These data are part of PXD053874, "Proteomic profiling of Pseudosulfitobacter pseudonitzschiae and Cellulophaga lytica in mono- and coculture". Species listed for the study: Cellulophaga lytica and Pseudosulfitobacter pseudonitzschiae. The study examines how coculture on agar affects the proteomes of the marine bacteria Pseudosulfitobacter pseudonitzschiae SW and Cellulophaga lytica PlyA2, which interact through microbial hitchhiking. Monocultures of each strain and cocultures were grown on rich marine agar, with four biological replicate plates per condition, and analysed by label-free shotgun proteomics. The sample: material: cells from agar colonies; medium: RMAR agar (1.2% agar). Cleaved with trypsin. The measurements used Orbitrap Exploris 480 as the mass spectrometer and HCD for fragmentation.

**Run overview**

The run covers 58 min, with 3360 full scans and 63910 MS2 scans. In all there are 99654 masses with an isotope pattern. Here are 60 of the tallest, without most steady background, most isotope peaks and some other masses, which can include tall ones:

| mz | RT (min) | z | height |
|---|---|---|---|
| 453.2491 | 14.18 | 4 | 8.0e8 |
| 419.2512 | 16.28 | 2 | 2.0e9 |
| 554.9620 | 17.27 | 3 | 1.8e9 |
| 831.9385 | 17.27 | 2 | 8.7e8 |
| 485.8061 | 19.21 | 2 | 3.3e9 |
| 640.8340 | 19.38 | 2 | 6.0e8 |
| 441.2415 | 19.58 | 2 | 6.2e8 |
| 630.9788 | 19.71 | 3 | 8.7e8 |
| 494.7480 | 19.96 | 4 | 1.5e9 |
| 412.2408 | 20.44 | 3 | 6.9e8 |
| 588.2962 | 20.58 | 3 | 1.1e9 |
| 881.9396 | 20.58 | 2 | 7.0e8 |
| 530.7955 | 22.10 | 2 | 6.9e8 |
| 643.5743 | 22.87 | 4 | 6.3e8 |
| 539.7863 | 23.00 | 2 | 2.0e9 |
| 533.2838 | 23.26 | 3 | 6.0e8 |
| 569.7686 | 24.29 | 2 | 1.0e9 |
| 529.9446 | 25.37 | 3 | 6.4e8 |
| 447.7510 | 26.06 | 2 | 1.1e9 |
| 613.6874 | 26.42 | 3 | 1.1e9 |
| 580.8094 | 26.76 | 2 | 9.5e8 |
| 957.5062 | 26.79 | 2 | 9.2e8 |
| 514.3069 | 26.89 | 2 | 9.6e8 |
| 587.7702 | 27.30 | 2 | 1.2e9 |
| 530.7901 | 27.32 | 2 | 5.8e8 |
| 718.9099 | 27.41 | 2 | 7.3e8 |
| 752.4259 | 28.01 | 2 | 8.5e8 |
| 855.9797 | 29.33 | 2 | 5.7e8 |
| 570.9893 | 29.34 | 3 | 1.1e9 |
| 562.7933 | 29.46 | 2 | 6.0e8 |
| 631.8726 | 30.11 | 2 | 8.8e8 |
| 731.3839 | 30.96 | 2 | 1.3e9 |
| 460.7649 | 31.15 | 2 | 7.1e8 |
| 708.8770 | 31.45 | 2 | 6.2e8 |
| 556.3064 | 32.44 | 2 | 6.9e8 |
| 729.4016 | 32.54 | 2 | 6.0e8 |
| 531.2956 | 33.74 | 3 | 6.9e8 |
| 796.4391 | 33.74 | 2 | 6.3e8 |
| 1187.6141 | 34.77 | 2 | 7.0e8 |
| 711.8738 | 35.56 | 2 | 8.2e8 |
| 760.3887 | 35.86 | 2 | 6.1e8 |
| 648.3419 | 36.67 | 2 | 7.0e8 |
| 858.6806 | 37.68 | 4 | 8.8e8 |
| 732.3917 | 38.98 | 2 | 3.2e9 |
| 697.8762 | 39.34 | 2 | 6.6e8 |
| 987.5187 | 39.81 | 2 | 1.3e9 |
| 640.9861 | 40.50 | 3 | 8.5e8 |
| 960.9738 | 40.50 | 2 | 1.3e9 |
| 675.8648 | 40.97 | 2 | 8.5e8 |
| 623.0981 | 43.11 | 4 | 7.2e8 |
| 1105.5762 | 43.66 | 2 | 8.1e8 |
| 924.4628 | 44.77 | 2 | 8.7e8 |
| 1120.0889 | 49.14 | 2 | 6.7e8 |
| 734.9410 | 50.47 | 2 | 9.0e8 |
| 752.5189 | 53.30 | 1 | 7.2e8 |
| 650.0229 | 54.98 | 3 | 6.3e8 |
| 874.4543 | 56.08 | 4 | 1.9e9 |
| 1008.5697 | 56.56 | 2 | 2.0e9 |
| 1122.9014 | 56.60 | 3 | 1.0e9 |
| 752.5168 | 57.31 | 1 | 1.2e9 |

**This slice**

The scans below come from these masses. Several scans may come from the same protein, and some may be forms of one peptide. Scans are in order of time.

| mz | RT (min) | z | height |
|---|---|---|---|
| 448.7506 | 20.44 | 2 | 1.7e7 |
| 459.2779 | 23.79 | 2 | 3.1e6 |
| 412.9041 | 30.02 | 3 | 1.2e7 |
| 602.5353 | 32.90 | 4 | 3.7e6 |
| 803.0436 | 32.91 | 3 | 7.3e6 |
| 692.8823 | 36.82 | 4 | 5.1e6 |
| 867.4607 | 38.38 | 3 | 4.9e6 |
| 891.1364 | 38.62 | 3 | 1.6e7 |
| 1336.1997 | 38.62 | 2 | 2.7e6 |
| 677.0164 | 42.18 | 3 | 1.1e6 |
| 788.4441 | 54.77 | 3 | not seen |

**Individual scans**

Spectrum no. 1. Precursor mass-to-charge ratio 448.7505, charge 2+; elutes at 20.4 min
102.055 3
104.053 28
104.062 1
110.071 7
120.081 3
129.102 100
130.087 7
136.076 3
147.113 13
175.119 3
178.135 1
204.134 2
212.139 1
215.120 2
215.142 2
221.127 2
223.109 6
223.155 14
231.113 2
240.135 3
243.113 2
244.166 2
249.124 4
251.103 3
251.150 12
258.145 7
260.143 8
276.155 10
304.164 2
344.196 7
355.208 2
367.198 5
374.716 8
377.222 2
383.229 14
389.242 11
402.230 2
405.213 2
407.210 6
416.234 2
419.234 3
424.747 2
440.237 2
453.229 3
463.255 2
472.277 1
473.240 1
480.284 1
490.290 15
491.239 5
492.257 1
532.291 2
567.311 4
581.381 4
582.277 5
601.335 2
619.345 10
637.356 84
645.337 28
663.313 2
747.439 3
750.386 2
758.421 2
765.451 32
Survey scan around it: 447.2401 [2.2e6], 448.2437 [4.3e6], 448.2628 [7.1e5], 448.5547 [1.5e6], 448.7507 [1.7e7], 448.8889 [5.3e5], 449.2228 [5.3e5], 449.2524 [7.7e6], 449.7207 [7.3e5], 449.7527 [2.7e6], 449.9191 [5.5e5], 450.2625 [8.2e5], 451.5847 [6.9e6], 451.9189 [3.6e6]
Peak labels: 129.102 -> y1-H2O, 637.356 -> y5, 765.451 -> y6, 104.053 -> immonium M, 490.290 -> y4, 383.229 -> y6(2+), 147.113 -> y1, 389.242 -> y3, 276.155 -> y2, 619.345 -> y5-H2O, 374.716 -> y6-NH3(2+), 260.143 -> b2, 258.145 -> y2-H2O, 130.087 -> y1-NH3, 407.210 -> b3, 249.124 -> internal FT, 120.081 -> immonium F, 747.439 -> y6-H2O, 102.055 -> immonium E, 231.113 -> internal FT-H2O, 750.386 -> b6, 440.237 -> parent-NH3(2+), 221.127 -> internal FT-CO, 472.277 -> y4-H2O
Best hit: MKFTLEK [0.99]
Protein: Queuine tRNA-ribosyltransferase (tgt, F0RIA6)

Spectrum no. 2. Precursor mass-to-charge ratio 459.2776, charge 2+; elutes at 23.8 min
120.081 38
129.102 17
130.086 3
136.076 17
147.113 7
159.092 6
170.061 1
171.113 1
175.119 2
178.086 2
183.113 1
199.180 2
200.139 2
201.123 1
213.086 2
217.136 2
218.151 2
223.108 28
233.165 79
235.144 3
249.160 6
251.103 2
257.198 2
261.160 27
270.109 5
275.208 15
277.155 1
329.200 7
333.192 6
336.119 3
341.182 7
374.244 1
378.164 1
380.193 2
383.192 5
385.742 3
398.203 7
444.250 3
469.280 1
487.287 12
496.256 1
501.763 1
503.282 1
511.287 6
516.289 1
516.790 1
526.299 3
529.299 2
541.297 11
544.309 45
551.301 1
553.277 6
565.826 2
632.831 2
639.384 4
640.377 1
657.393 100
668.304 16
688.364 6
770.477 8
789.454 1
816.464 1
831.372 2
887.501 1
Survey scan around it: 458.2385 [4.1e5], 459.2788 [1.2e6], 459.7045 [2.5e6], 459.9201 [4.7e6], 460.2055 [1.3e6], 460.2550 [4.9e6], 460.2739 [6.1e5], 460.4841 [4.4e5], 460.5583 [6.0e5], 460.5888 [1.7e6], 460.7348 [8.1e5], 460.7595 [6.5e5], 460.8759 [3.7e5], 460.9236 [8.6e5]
Peak labels: 657.393 -> b6, 544.309 -> b5, 129.102 -> y1-H2O, 329.200 -> b6(2+), 147.113 -> y1, 639.384 -> b6-H2O, 526.299 -> b5-H2O, 130.086 -> y1-NH3, 257.198 -> b2, 374.244 -> y3, 789.454 -> y7, 503.282 -> y4
Best hit: KKSAEINK [0.99]
Protein: Signal transduction histidine kinase, LytS (Celly_0720, F0RBT6)
Likely co-fragmented peptide: LYVDAKFPPEAK/3 at m/z 459.92, with 218.151 -> y2, 277.155 -> b2, 541.297 -> y5, 688.364 -> y6, 816.464 -> y7, 887.501 -> y8

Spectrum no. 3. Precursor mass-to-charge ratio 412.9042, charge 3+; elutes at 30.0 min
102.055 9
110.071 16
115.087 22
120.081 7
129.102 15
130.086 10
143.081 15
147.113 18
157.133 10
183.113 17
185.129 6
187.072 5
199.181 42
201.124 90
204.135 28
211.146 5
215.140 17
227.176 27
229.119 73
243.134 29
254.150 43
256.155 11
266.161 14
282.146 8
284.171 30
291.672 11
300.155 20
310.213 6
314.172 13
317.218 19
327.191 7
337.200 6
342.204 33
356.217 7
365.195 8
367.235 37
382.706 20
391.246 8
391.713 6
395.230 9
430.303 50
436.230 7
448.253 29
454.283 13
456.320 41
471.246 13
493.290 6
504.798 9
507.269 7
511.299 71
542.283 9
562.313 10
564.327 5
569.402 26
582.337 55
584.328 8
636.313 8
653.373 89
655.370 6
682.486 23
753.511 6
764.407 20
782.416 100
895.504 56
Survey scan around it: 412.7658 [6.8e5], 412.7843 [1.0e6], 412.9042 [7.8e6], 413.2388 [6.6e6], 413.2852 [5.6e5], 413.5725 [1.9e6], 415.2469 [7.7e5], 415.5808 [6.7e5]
Peak labels: 782.416 -> y8, 201.124 -> a2, 653.373 -> y7, 229.119 -> b2, 511.299 -> y5, 895.504 -> y9, 582.337 -> y6, 199.181 -> internal IL-CO, 342.204 -> b3, 284.171 -> y2, 243.134 -> internal LE, 448.253 -> y9(2+), 227.176 -> internal IL, 115.087 -> internal AA-CO, 764.407 -> y8-H2O, 382.706 -> y8-H2O(2+), 147.113 -> y1, 215.140 -> internal LE-CO, 110.071 -> immonium H, 129.102 -> y1-H2O, 143.081 -> internal AA, 266.161 -> y2-H2O, 471.246 -> internal DILE, 314.172 -> internal LEA, 454.283 -> y4, 291.672 -> y6(2+), 256.155 -> y5(2+), 130.086 -> y1-NH3, 562.313 -> y11(2+), 102.055 -> immonium E, 504.798 -> y10(2+), 365.195 -> internal GGLH, 584.328 -> b5, 356.217 -> internal ILE, 327.191 -> y7(2+), 655.370 -> b6, 391.713 -> y8(2+)
Best hit: LDILEAAGGLHK [0.99]
Protein: Queuine tRNA-ribosyltransferase (tgt, F0RIA6)

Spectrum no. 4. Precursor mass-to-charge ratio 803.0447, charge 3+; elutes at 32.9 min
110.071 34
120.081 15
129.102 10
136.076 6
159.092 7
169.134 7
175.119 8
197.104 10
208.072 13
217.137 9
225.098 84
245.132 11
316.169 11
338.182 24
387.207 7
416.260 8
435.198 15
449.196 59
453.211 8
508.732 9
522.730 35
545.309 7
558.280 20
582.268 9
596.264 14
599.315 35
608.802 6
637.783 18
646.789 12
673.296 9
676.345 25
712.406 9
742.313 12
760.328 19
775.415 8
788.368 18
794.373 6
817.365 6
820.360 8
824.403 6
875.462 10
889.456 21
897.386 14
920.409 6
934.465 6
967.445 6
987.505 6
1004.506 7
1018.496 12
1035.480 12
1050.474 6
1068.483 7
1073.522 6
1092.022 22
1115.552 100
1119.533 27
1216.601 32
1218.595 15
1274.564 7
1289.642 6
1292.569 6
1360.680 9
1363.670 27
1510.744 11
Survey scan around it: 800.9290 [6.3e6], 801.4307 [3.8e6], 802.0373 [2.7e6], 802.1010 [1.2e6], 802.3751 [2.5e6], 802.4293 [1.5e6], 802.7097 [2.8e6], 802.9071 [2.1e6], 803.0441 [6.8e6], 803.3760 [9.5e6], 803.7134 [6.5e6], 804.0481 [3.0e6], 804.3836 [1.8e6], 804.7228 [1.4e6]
Peak labels: 1115.552 -> y9, 225.098 -> b2, 449.196 -> b8(2+), 522.730 -> b9(2+), 110.071 -> immonium H, 1216.601 -> y10, 1363.670 -> y11, 676.345 -> y5, 338.182 -> b3, 1092.022 -> y18(2+), 889.456 -> y7, 558.280 -> y9(2+), 760.328 -> b7, 637.783 -> b11-H2O(2+), 435.198 -> b4-H2O, 120.081 -> immonium F, 596.264 -> b10(2+), 897.386 -> b8, 742.313 -> b7-H2O, 1035.480 -> y17(2+), 1018.496 -> y8, 646.789 -> b11(2+), 1510.744 -> y12, 197.104 -> a2, 775.415 -> y6, 416.260 -> y3, 175.119 -> y1, 453.211 -> b4, 545.309 -> y4, 1274.564 -> b11-H2O, 136.076 -> immonium Y, 824.403 -> y13(2+), 608.802 -> y10(2+), 1292.569 -> b11
Best hit: SHIDGSYHFFTPENVMEIQR [0.99]
Protein: Queuine tRNA-ribosyltransferase (tgt, F0RIA6)

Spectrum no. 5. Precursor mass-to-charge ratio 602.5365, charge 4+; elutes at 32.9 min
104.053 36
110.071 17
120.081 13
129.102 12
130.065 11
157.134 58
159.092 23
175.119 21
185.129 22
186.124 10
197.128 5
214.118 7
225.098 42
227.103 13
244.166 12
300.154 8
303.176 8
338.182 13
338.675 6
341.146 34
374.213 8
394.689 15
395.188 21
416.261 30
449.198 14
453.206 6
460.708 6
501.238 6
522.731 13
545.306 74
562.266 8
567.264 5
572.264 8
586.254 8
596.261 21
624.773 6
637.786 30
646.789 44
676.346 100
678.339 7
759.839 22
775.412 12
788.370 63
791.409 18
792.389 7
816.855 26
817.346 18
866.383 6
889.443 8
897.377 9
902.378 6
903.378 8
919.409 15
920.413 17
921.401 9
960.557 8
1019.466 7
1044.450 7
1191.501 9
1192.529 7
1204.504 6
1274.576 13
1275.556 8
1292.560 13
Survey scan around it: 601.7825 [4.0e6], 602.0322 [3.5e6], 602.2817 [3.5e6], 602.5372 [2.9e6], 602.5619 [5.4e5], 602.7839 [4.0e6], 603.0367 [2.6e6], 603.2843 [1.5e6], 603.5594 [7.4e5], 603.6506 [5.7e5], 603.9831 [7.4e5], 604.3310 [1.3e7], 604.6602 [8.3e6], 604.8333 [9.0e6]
The same neutral mass as scan 4, in a different charge state and at about the same time. Shared peaks include scan 4's b11, b11(2+), y1, y3, y4, y5, y6 and y7.
Peak labels: 676.346 -> y5, 545.306 -> y4, 646.789 -> b11(2+), 225.098 -> b2, 104.053 -> immonium M, 341.146 -> internal PEN, 637.786 -> b11-H2O(2+), 416.261 -> y3, 816.855 -> b14(2+), 759.839 -> b13(2+), 596.261 -> b10(2+), 175.119 -> y1, 110.071 -> immonium H, 449.198 -> b8(2+), 227.103 -> internal PE, 338.182 -> b3, 1274.576 -> b11-H2O, 120.081 -> immonium F, 1292.560 -> b11, 522.731 -> b9(2+), 775.412 -> y6, 186.124 -> internal NV-CO, 897.377 -> b8, 1191.501 -> b10, 889.443 -> y7, 303.176 -> y2, 214.118 -> internal NV, 1044.450 -> b9, 866.383 -> b15(2+), 338.675 -> y5(2+), 501.238 -> y8-NH3(2+), 453.206 -> b4
Best hit: SHIDGSYHFFTPENVMEIQR [0.99]
Protein: Queuine tRNA-ribosyltransferase (tgt, F0RIA6)

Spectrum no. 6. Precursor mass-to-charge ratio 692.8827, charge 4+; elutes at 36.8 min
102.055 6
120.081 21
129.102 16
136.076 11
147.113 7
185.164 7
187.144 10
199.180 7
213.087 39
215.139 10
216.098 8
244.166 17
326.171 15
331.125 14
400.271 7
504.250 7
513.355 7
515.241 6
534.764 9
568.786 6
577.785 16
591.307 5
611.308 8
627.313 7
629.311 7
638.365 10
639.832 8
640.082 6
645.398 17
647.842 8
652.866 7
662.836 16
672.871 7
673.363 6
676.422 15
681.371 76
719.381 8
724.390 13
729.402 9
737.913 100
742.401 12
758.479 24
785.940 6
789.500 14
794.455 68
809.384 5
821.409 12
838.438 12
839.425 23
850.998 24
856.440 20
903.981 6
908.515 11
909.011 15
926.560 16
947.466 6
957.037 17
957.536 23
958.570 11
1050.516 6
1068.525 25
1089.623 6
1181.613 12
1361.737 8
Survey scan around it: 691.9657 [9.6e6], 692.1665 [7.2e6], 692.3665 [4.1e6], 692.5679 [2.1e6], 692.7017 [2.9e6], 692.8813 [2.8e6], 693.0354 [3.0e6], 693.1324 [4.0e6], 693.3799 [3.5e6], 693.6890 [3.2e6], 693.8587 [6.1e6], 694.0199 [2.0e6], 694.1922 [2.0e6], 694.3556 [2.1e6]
Peak labels: 737.913 -> y12(2+), 681.371 -> y11(2+), 794.455 -> y13(2+), 213.087 -> internal PD, 1068.525 -> b9, 850.998 -> y14(2+), 839.425 -> b7-NH3, 957.536 -> y16(2+) M+1, 856.440 -> b7, 957.037 -> y16(2+), 244.166 -> y2, 129.102 -> y1-H2O, 926.560 -> y7, 326.171 -> internal PDI, 909.011 -> y15(2+) M+1, 676.422 -> y5, 789.500 -> y6, 724.390 -> b6-H2O, 838.438 -> b7-H2O, 742.401 -> b6, 1181.613 -> b10, 136.076 -> immonium Y, 908.515 -> y15(2+), 215.139 -> a2, 638.365 -> y16(3+), 534.764 -> b9(2+), 729.402 -> y12-NH3(2+), 611.308 -> b5-H2O, 647.842 -> b11(2+), 216.098 -> internal NT, 1361.737 -> y11, 652.866 -> y10(2+), 629.311 -> b5, 400.271 -> y3, 513.355 -> y4, 147.113 -> y1, 102.055 -> a1, 785.940 -> y13-NH3(2+), 1050.516 -> b9-H2O, 1089.623 -> y8, 591.307 -> b10(2+)
Best hit: ELKEEINPDIILGNTYHLYLRPK [0.99]
Protein: Queuine tRNA-ribosyltransferase (tgt, F0RIA6)

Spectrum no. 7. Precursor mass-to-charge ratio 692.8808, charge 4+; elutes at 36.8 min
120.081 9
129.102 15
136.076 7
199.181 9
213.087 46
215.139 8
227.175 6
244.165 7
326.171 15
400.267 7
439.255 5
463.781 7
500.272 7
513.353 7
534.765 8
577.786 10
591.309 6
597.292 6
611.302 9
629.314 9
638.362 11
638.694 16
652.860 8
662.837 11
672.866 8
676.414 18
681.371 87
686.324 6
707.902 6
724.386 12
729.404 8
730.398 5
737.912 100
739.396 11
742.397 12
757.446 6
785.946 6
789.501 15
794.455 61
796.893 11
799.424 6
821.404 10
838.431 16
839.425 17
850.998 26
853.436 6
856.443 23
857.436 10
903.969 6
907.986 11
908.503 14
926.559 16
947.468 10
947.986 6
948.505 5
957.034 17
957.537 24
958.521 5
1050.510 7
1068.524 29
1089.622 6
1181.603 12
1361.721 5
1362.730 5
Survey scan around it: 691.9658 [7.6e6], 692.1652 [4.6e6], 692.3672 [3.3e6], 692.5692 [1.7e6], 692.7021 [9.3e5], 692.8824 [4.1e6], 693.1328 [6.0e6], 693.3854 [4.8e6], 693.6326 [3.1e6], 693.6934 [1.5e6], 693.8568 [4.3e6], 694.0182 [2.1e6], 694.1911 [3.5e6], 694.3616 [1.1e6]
The same precursor as scan 6 and at about the same time. Recurring here: that scan's y11, y11(2+), y12(2+), y13(2+), y14(2+), y15(2+), y16(2+) and y16(3+).
Peak labels: 737.912 -> y12(2+), 681.371 -> y11(2+), 794.455 -> y13(2+), 213.087 -> internal PD, 1068.524 -> b9, 850.998 -> y14(2+), 957.537 -> y16(2+) M+1, 856.443 -> b7, 676.414 -> y5, 957.034 -> y16(2+), 839.425 -> b7-NH3, 926.559 -> y7, 638.694 -> y16(3+) M+1, 838.431 -> b7-H2O, 129.102 -> y1-H2O, 326.171 -> internal PDI, 789.501 -> y6, 908.503 -> y15(2+), 724.386 -> b6-H2O, 742.397 -> b6, 1181.603 -> b10, 638.362 -> y16(3+), 629.314 -> b5, 199.181 -> internal II-CO, 611.302 -> b5-H2O, 534.765 -> b9(2+), 729.404 -> y12-NH3(2+), 215.139 -> a2, 652.860 -> y10(2+), 672.866 -> y11-NH3(2+), 244.165 -> y2, 1050.510 -> b9-H2O, 400.267 -> y3, 500.272 -> b4, 136.076 -> immonium Y, 513.353 -> y4, 463.781 -> y7(2+), 1089.622 -> y8, 227.175 -> internal II, 785.946 -> y13-NH3(2+), 591.309 -> b10(2+), 1362.730 -> y11 M+1, 1361.721 -> y11, 439.255 -> internal PDII
Best hit: ELKEEINPDIILGNTYHLYLRPK [0.99]
Protein: Queuine tRNA-ribosyltransferase (tgt, F0RIA6)

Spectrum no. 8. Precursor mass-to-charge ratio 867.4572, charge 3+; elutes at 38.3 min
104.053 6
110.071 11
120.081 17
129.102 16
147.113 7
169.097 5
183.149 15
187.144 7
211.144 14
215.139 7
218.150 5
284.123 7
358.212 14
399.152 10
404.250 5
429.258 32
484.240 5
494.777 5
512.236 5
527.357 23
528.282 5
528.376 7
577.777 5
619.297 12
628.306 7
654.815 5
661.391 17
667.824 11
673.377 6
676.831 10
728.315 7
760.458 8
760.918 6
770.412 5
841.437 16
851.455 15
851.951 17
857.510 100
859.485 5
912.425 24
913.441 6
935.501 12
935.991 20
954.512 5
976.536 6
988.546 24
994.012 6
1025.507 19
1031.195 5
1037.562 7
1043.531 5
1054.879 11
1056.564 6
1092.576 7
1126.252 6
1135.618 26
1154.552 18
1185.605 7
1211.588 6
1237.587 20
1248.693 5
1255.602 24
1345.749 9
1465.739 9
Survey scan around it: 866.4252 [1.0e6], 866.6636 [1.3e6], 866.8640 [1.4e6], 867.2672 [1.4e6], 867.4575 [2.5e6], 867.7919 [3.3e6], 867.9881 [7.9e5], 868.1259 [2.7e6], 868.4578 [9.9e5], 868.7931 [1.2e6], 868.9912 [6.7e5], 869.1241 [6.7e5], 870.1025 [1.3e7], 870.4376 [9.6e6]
Peak labels: 857.510 -> y9, 429.258 -> y9(2+), 1135.618 -> y11, 988.546 -> y10, 912.425 -> b9, 1255.602 -> b12, 1237.587 -> b12-H2O, 1025.507 -> b10, 1154.552 -> b11, 120.081 -> immonium F, 661.391 -> y7, 129.102 -> y1-H2O, 183.149 -> internal PI-CO, 358.212 -> internal PIF, 211.144 -> internal PI, 619.297 -> b12-H2O(2+), 110.071 -> immonium H, 667.824 -> b13-H2O(2+), 676.831 -> b13(2+), 1345.749 -> y13, 1465.739 -> b14, 760.458 -> y8, 628.306 -> b12(2+), 147.113 -> y1, 104.053 -> immonium M, 673.377 -> y13(2+), 404.250 -> y4, 577.777 -> b11(2+), 1248.693 -> y12, 494.777 -> y10(2+)
Best hit: ATMVTDHGVIETPIFMPVGTVASVK [0.99]
Protein: Queuine tRNA-ribosyltransferase (tgt, F0RIA6)

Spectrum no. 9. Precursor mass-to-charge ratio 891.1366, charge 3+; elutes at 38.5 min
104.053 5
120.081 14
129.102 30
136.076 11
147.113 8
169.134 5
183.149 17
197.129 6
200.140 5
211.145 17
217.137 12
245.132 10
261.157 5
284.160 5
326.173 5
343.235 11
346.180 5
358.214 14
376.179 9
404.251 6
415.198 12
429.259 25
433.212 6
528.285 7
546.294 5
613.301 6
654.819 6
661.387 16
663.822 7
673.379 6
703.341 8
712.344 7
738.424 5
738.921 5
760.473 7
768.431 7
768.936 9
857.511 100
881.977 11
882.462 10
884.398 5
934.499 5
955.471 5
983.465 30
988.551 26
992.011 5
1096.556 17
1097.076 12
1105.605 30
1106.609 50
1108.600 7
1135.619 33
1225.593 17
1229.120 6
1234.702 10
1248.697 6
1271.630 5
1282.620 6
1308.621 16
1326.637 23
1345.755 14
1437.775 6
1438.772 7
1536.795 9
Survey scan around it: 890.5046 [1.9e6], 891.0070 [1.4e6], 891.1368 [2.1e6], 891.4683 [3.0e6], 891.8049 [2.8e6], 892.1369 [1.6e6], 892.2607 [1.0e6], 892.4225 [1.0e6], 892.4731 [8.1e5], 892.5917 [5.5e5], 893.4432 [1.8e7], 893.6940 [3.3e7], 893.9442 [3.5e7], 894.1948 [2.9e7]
Against scan 8, this peptide measures about 71.04 Da heavier. Recurring here: scan 8's y7, y9, y9(2+), y10, y11, y12, y13 and y13(2+). Moved by the same mass, divided by the ion's charge: that scan's b9 to 983.465 (b10 here), b10 to 1096.556 (b11 here), b11 to 1225.593 (b12 here), b11(2+) to 613.301 (b12(2+) here), b12 to 1326.637 (b13 here).
Peak labels: 857.511 -> y9, 1135.619 -> y11, 983.465 -> b10, 129.102 -> y1-H2O, 988.551 -> y10, 429.259 -> y9(2+), 1326.637 -> b13, 183.149 -> internal PI-CO, 1096.556 -> b11, 211.145 -> internal PI, 1225.593 -> b12, 661.387 -> y7, 1308.621 -> b13-H2O, 120.081 -> immonium F, 1345.755 -> y13, 358.214 -> internal PIF, 147.113 -> y1, 703.341 -> b14-H2O(2+), 663.822 -> b13(2+), 712.344 -> b14(2+), 404.251 -> y4, 673.379 -> y13(2+), 197.129 -> internal PV, 654.819 -> b13-H2O(2+), 1248.697 -> y12, 613.301 -> b12(2+), 884.398 -> b9, 955.471 -> a10, 169.134 -> internal PV-CO, 104.053 -> immonium M
Best hit: AATMVTDHGVIETPIFMPVGTVASVK [0.90]
Protein: Queuine tRNA-ribosyltransferase (tgt, F0RIA6)
Likely co-fragmented peptide: MITSLKPLFGSFNPVK/2 at m/z 890.00, with 245.132 -> b2, 343.235 -> y3, 346.180 -> b3, 433.212 -> b4, 546.294 -> b5, 1105.605 -> y10

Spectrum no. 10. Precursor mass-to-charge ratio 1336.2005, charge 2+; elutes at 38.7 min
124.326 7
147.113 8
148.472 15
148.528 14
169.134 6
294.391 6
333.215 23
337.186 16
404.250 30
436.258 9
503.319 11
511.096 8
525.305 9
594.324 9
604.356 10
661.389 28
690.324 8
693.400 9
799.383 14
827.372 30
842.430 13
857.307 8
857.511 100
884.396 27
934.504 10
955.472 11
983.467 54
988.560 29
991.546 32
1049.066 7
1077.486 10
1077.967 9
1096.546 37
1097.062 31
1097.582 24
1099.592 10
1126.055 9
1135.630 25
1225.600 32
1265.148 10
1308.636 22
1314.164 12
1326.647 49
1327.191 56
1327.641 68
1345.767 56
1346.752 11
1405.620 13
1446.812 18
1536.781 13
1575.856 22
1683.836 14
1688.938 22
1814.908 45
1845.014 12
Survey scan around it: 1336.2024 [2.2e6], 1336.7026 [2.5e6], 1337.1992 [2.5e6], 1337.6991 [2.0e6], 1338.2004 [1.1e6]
The same neutral mass as scan 9, at another charge and at about the same time. Recurring here: that scan's b13, y1, y4, y7, y9, y10, y11 and y13.
Peak labels: 857.511 -> y9, 1327.641 -> b13 M+1, 1345.767 -> y13, 1327.191 -> parent-H2O(2+), 983.467 -> b10, 1326.647 -> b13, 1814.908 -> b17, 1096.546 -> b11, 991.546 -> y19(2+), 1225.600 -> b12, 404.250 -> y4, 827.372 -> b8, 988.560 -> y10, 661.389 -> y7, 884.396 -> b9, 1135.630 -> y11, 333.215 -> y3, 1308.636 -> b13-H2O, 1688.938 -> y16, 1575.856 -> y15, 1446.812 -> y14, 1683.836 -> b16, 799.383 -> a8, 1536.781 -> b15, 842.430 -> b16(2+), 1845.014 -> y18, 503.319 -> y5, 955.472 -> a10, 1099.592 -> y21(2+), 604.356 -> y6, 1265.148 -> y24(2+), 525.305 -> internal PVGTVA, 690.324 -> b7, 147.113 -> y1, 1049.066 -> y20(2+)
Best hit: AATMVTDHGVIETPIFMPVGTVASVK [0.99]
Protein: Queuine tRNA-ribosyltransferase (tgt, F0RIA6)

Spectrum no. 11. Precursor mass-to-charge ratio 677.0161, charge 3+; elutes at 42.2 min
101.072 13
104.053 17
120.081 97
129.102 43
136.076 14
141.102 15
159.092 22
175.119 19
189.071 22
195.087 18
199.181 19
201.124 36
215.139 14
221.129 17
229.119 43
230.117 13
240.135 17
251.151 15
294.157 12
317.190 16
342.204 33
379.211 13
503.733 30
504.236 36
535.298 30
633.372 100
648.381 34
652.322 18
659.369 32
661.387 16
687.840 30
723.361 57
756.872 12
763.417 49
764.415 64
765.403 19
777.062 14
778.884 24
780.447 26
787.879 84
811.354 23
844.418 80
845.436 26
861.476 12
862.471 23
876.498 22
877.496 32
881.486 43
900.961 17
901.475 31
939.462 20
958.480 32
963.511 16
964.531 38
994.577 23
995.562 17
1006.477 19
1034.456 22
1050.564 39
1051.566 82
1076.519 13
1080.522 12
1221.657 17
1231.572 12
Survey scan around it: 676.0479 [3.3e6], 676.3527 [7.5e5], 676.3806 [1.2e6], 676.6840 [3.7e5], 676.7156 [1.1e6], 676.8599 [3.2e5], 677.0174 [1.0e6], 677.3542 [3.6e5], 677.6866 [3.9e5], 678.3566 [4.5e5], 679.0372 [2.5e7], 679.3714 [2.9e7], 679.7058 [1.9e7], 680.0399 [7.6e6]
Against scan 3, this peptide measures about 792.34 Da heavier. Shared peaks include scan 3's b2 and b3. Shifted by that mass, divided by the ion's charge: that scan's y1 to 939.462 (y7 here), y2 to 1076.519 (y8 here), y5(2+) to 652.322 (y11(2+) here), y6(2+) to 687.840 (y12(2+) here), y7(2+) to 723.361 (y13(2+) here).
Peak labels: 120.081 -> immonium F, 787.879 -> y14(2+), 844.418 -> y15(2+), 723.361 -> y13(2+), 229.119 -> b2, 201.124 -> a2, 342.204 -> b3, 958.480 -> y17(2+), 687.840 -> y12(2+), 778.884 -> y14-H2O(2+), 811.354 -> y6, 159.092 -> immonium W, 939.462 -> y7, 175.119 -> y1, 765.403 -> b8-H2O, 652.322 -> y11(2+), 104.053 -> immonium M, 900.961 -> y16(2+), 1076.519 -> y8
Best hit: LDILEAAGGLHKFMGWDR [0.99]
Protein: Queuine tRNA-ribosyltransferase (tgt, F0RIA6)

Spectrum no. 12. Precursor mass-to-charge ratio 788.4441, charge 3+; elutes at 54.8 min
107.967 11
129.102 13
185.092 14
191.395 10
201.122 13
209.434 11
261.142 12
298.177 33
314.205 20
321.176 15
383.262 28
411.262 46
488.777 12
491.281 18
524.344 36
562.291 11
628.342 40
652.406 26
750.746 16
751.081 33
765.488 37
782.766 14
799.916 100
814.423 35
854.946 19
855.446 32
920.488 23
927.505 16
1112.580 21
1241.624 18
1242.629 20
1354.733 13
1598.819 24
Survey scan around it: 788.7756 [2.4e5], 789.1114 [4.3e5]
Peak labels: 799.916 -> y14(2+), 411.262 -> b4, 628.342 -> y6, 765.488 -> b7, 524.344 -> b5, 814.423 -> y7, 751.081 -> y20(3+) M+1, 298.177 -> b3, 855.446 -> y15-NH3(2+), 383.262 -> a4, 652.406 -> internal PSLILQ, 1598.819 -> y14, 920.488 -> y16(2+), 1112.580 -> y10, 314.205 -> internal SLI, 1242.629 -> y11 M+1, 854.946 -> y15-H2O(2+), 491.281 -> y5, 1241.624 -> y11, 750.746 -> y20(3+), 927.505 -> y8, 321.176 -> y3, 185.092 -> internal PS, 782.766 -> parent-NH3(3+), 129.102 -> y1-H2O, 201.122 -> internal SL
Best hit: IPSLILQPFLENALWHGLSSK [0.98]
Protein: Signal transduction histidine kinase, LytS (Celly_1674, F0RAU2)

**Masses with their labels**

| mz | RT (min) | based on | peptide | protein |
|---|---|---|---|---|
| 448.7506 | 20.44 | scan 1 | MKFTLEK | tgt |
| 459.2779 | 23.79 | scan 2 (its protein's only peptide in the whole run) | KKSAEINK | Signal transduction histidine kinase, LytS (F0RBT6) (rests on one peptide) |
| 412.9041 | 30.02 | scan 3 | LDILEAAGGLHK | tgt |
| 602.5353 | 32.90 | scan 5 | SHIDGSYHFFTPENVMEIQR | tgt |
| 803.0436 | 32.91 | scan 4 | SHIDGSYHFFTPENVMEIQR | tgt |
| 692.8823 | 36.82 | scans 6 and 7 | ELKEEINPDIILGNTYHLYLRPK | tgt |
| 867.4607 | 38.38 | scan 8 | ATMVTDHGVIETPIFMPVGTVASVK | tgt |
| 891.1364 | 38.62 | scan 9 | AATMVTDHGVIETPIFMPVGTVASVK | tgt |
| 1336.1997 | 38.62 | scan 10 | AATMVTDHGVIETPIFMPVGTVASVK | tgt |
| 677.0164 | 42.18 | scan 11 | LDILEAAGGLHKFMGWDR | tgt |
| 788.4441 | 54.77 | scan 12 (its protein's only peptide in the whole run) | IPSLILQPFLENALWHGLSSK | Signal transduction histidine kinase, LytS (F0RAU2) (rests on one peptide) |

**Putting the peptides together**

- Scans 1, 3, 4, 5, 6, 7, 8, 9, 10 and 11: 7 peptides of Queuine tRNA-ribosyltransferase (tgt, F0RIA6). These scans cover residues 1-7, 16-41, 47-87 and 116-135 of its 376 residues.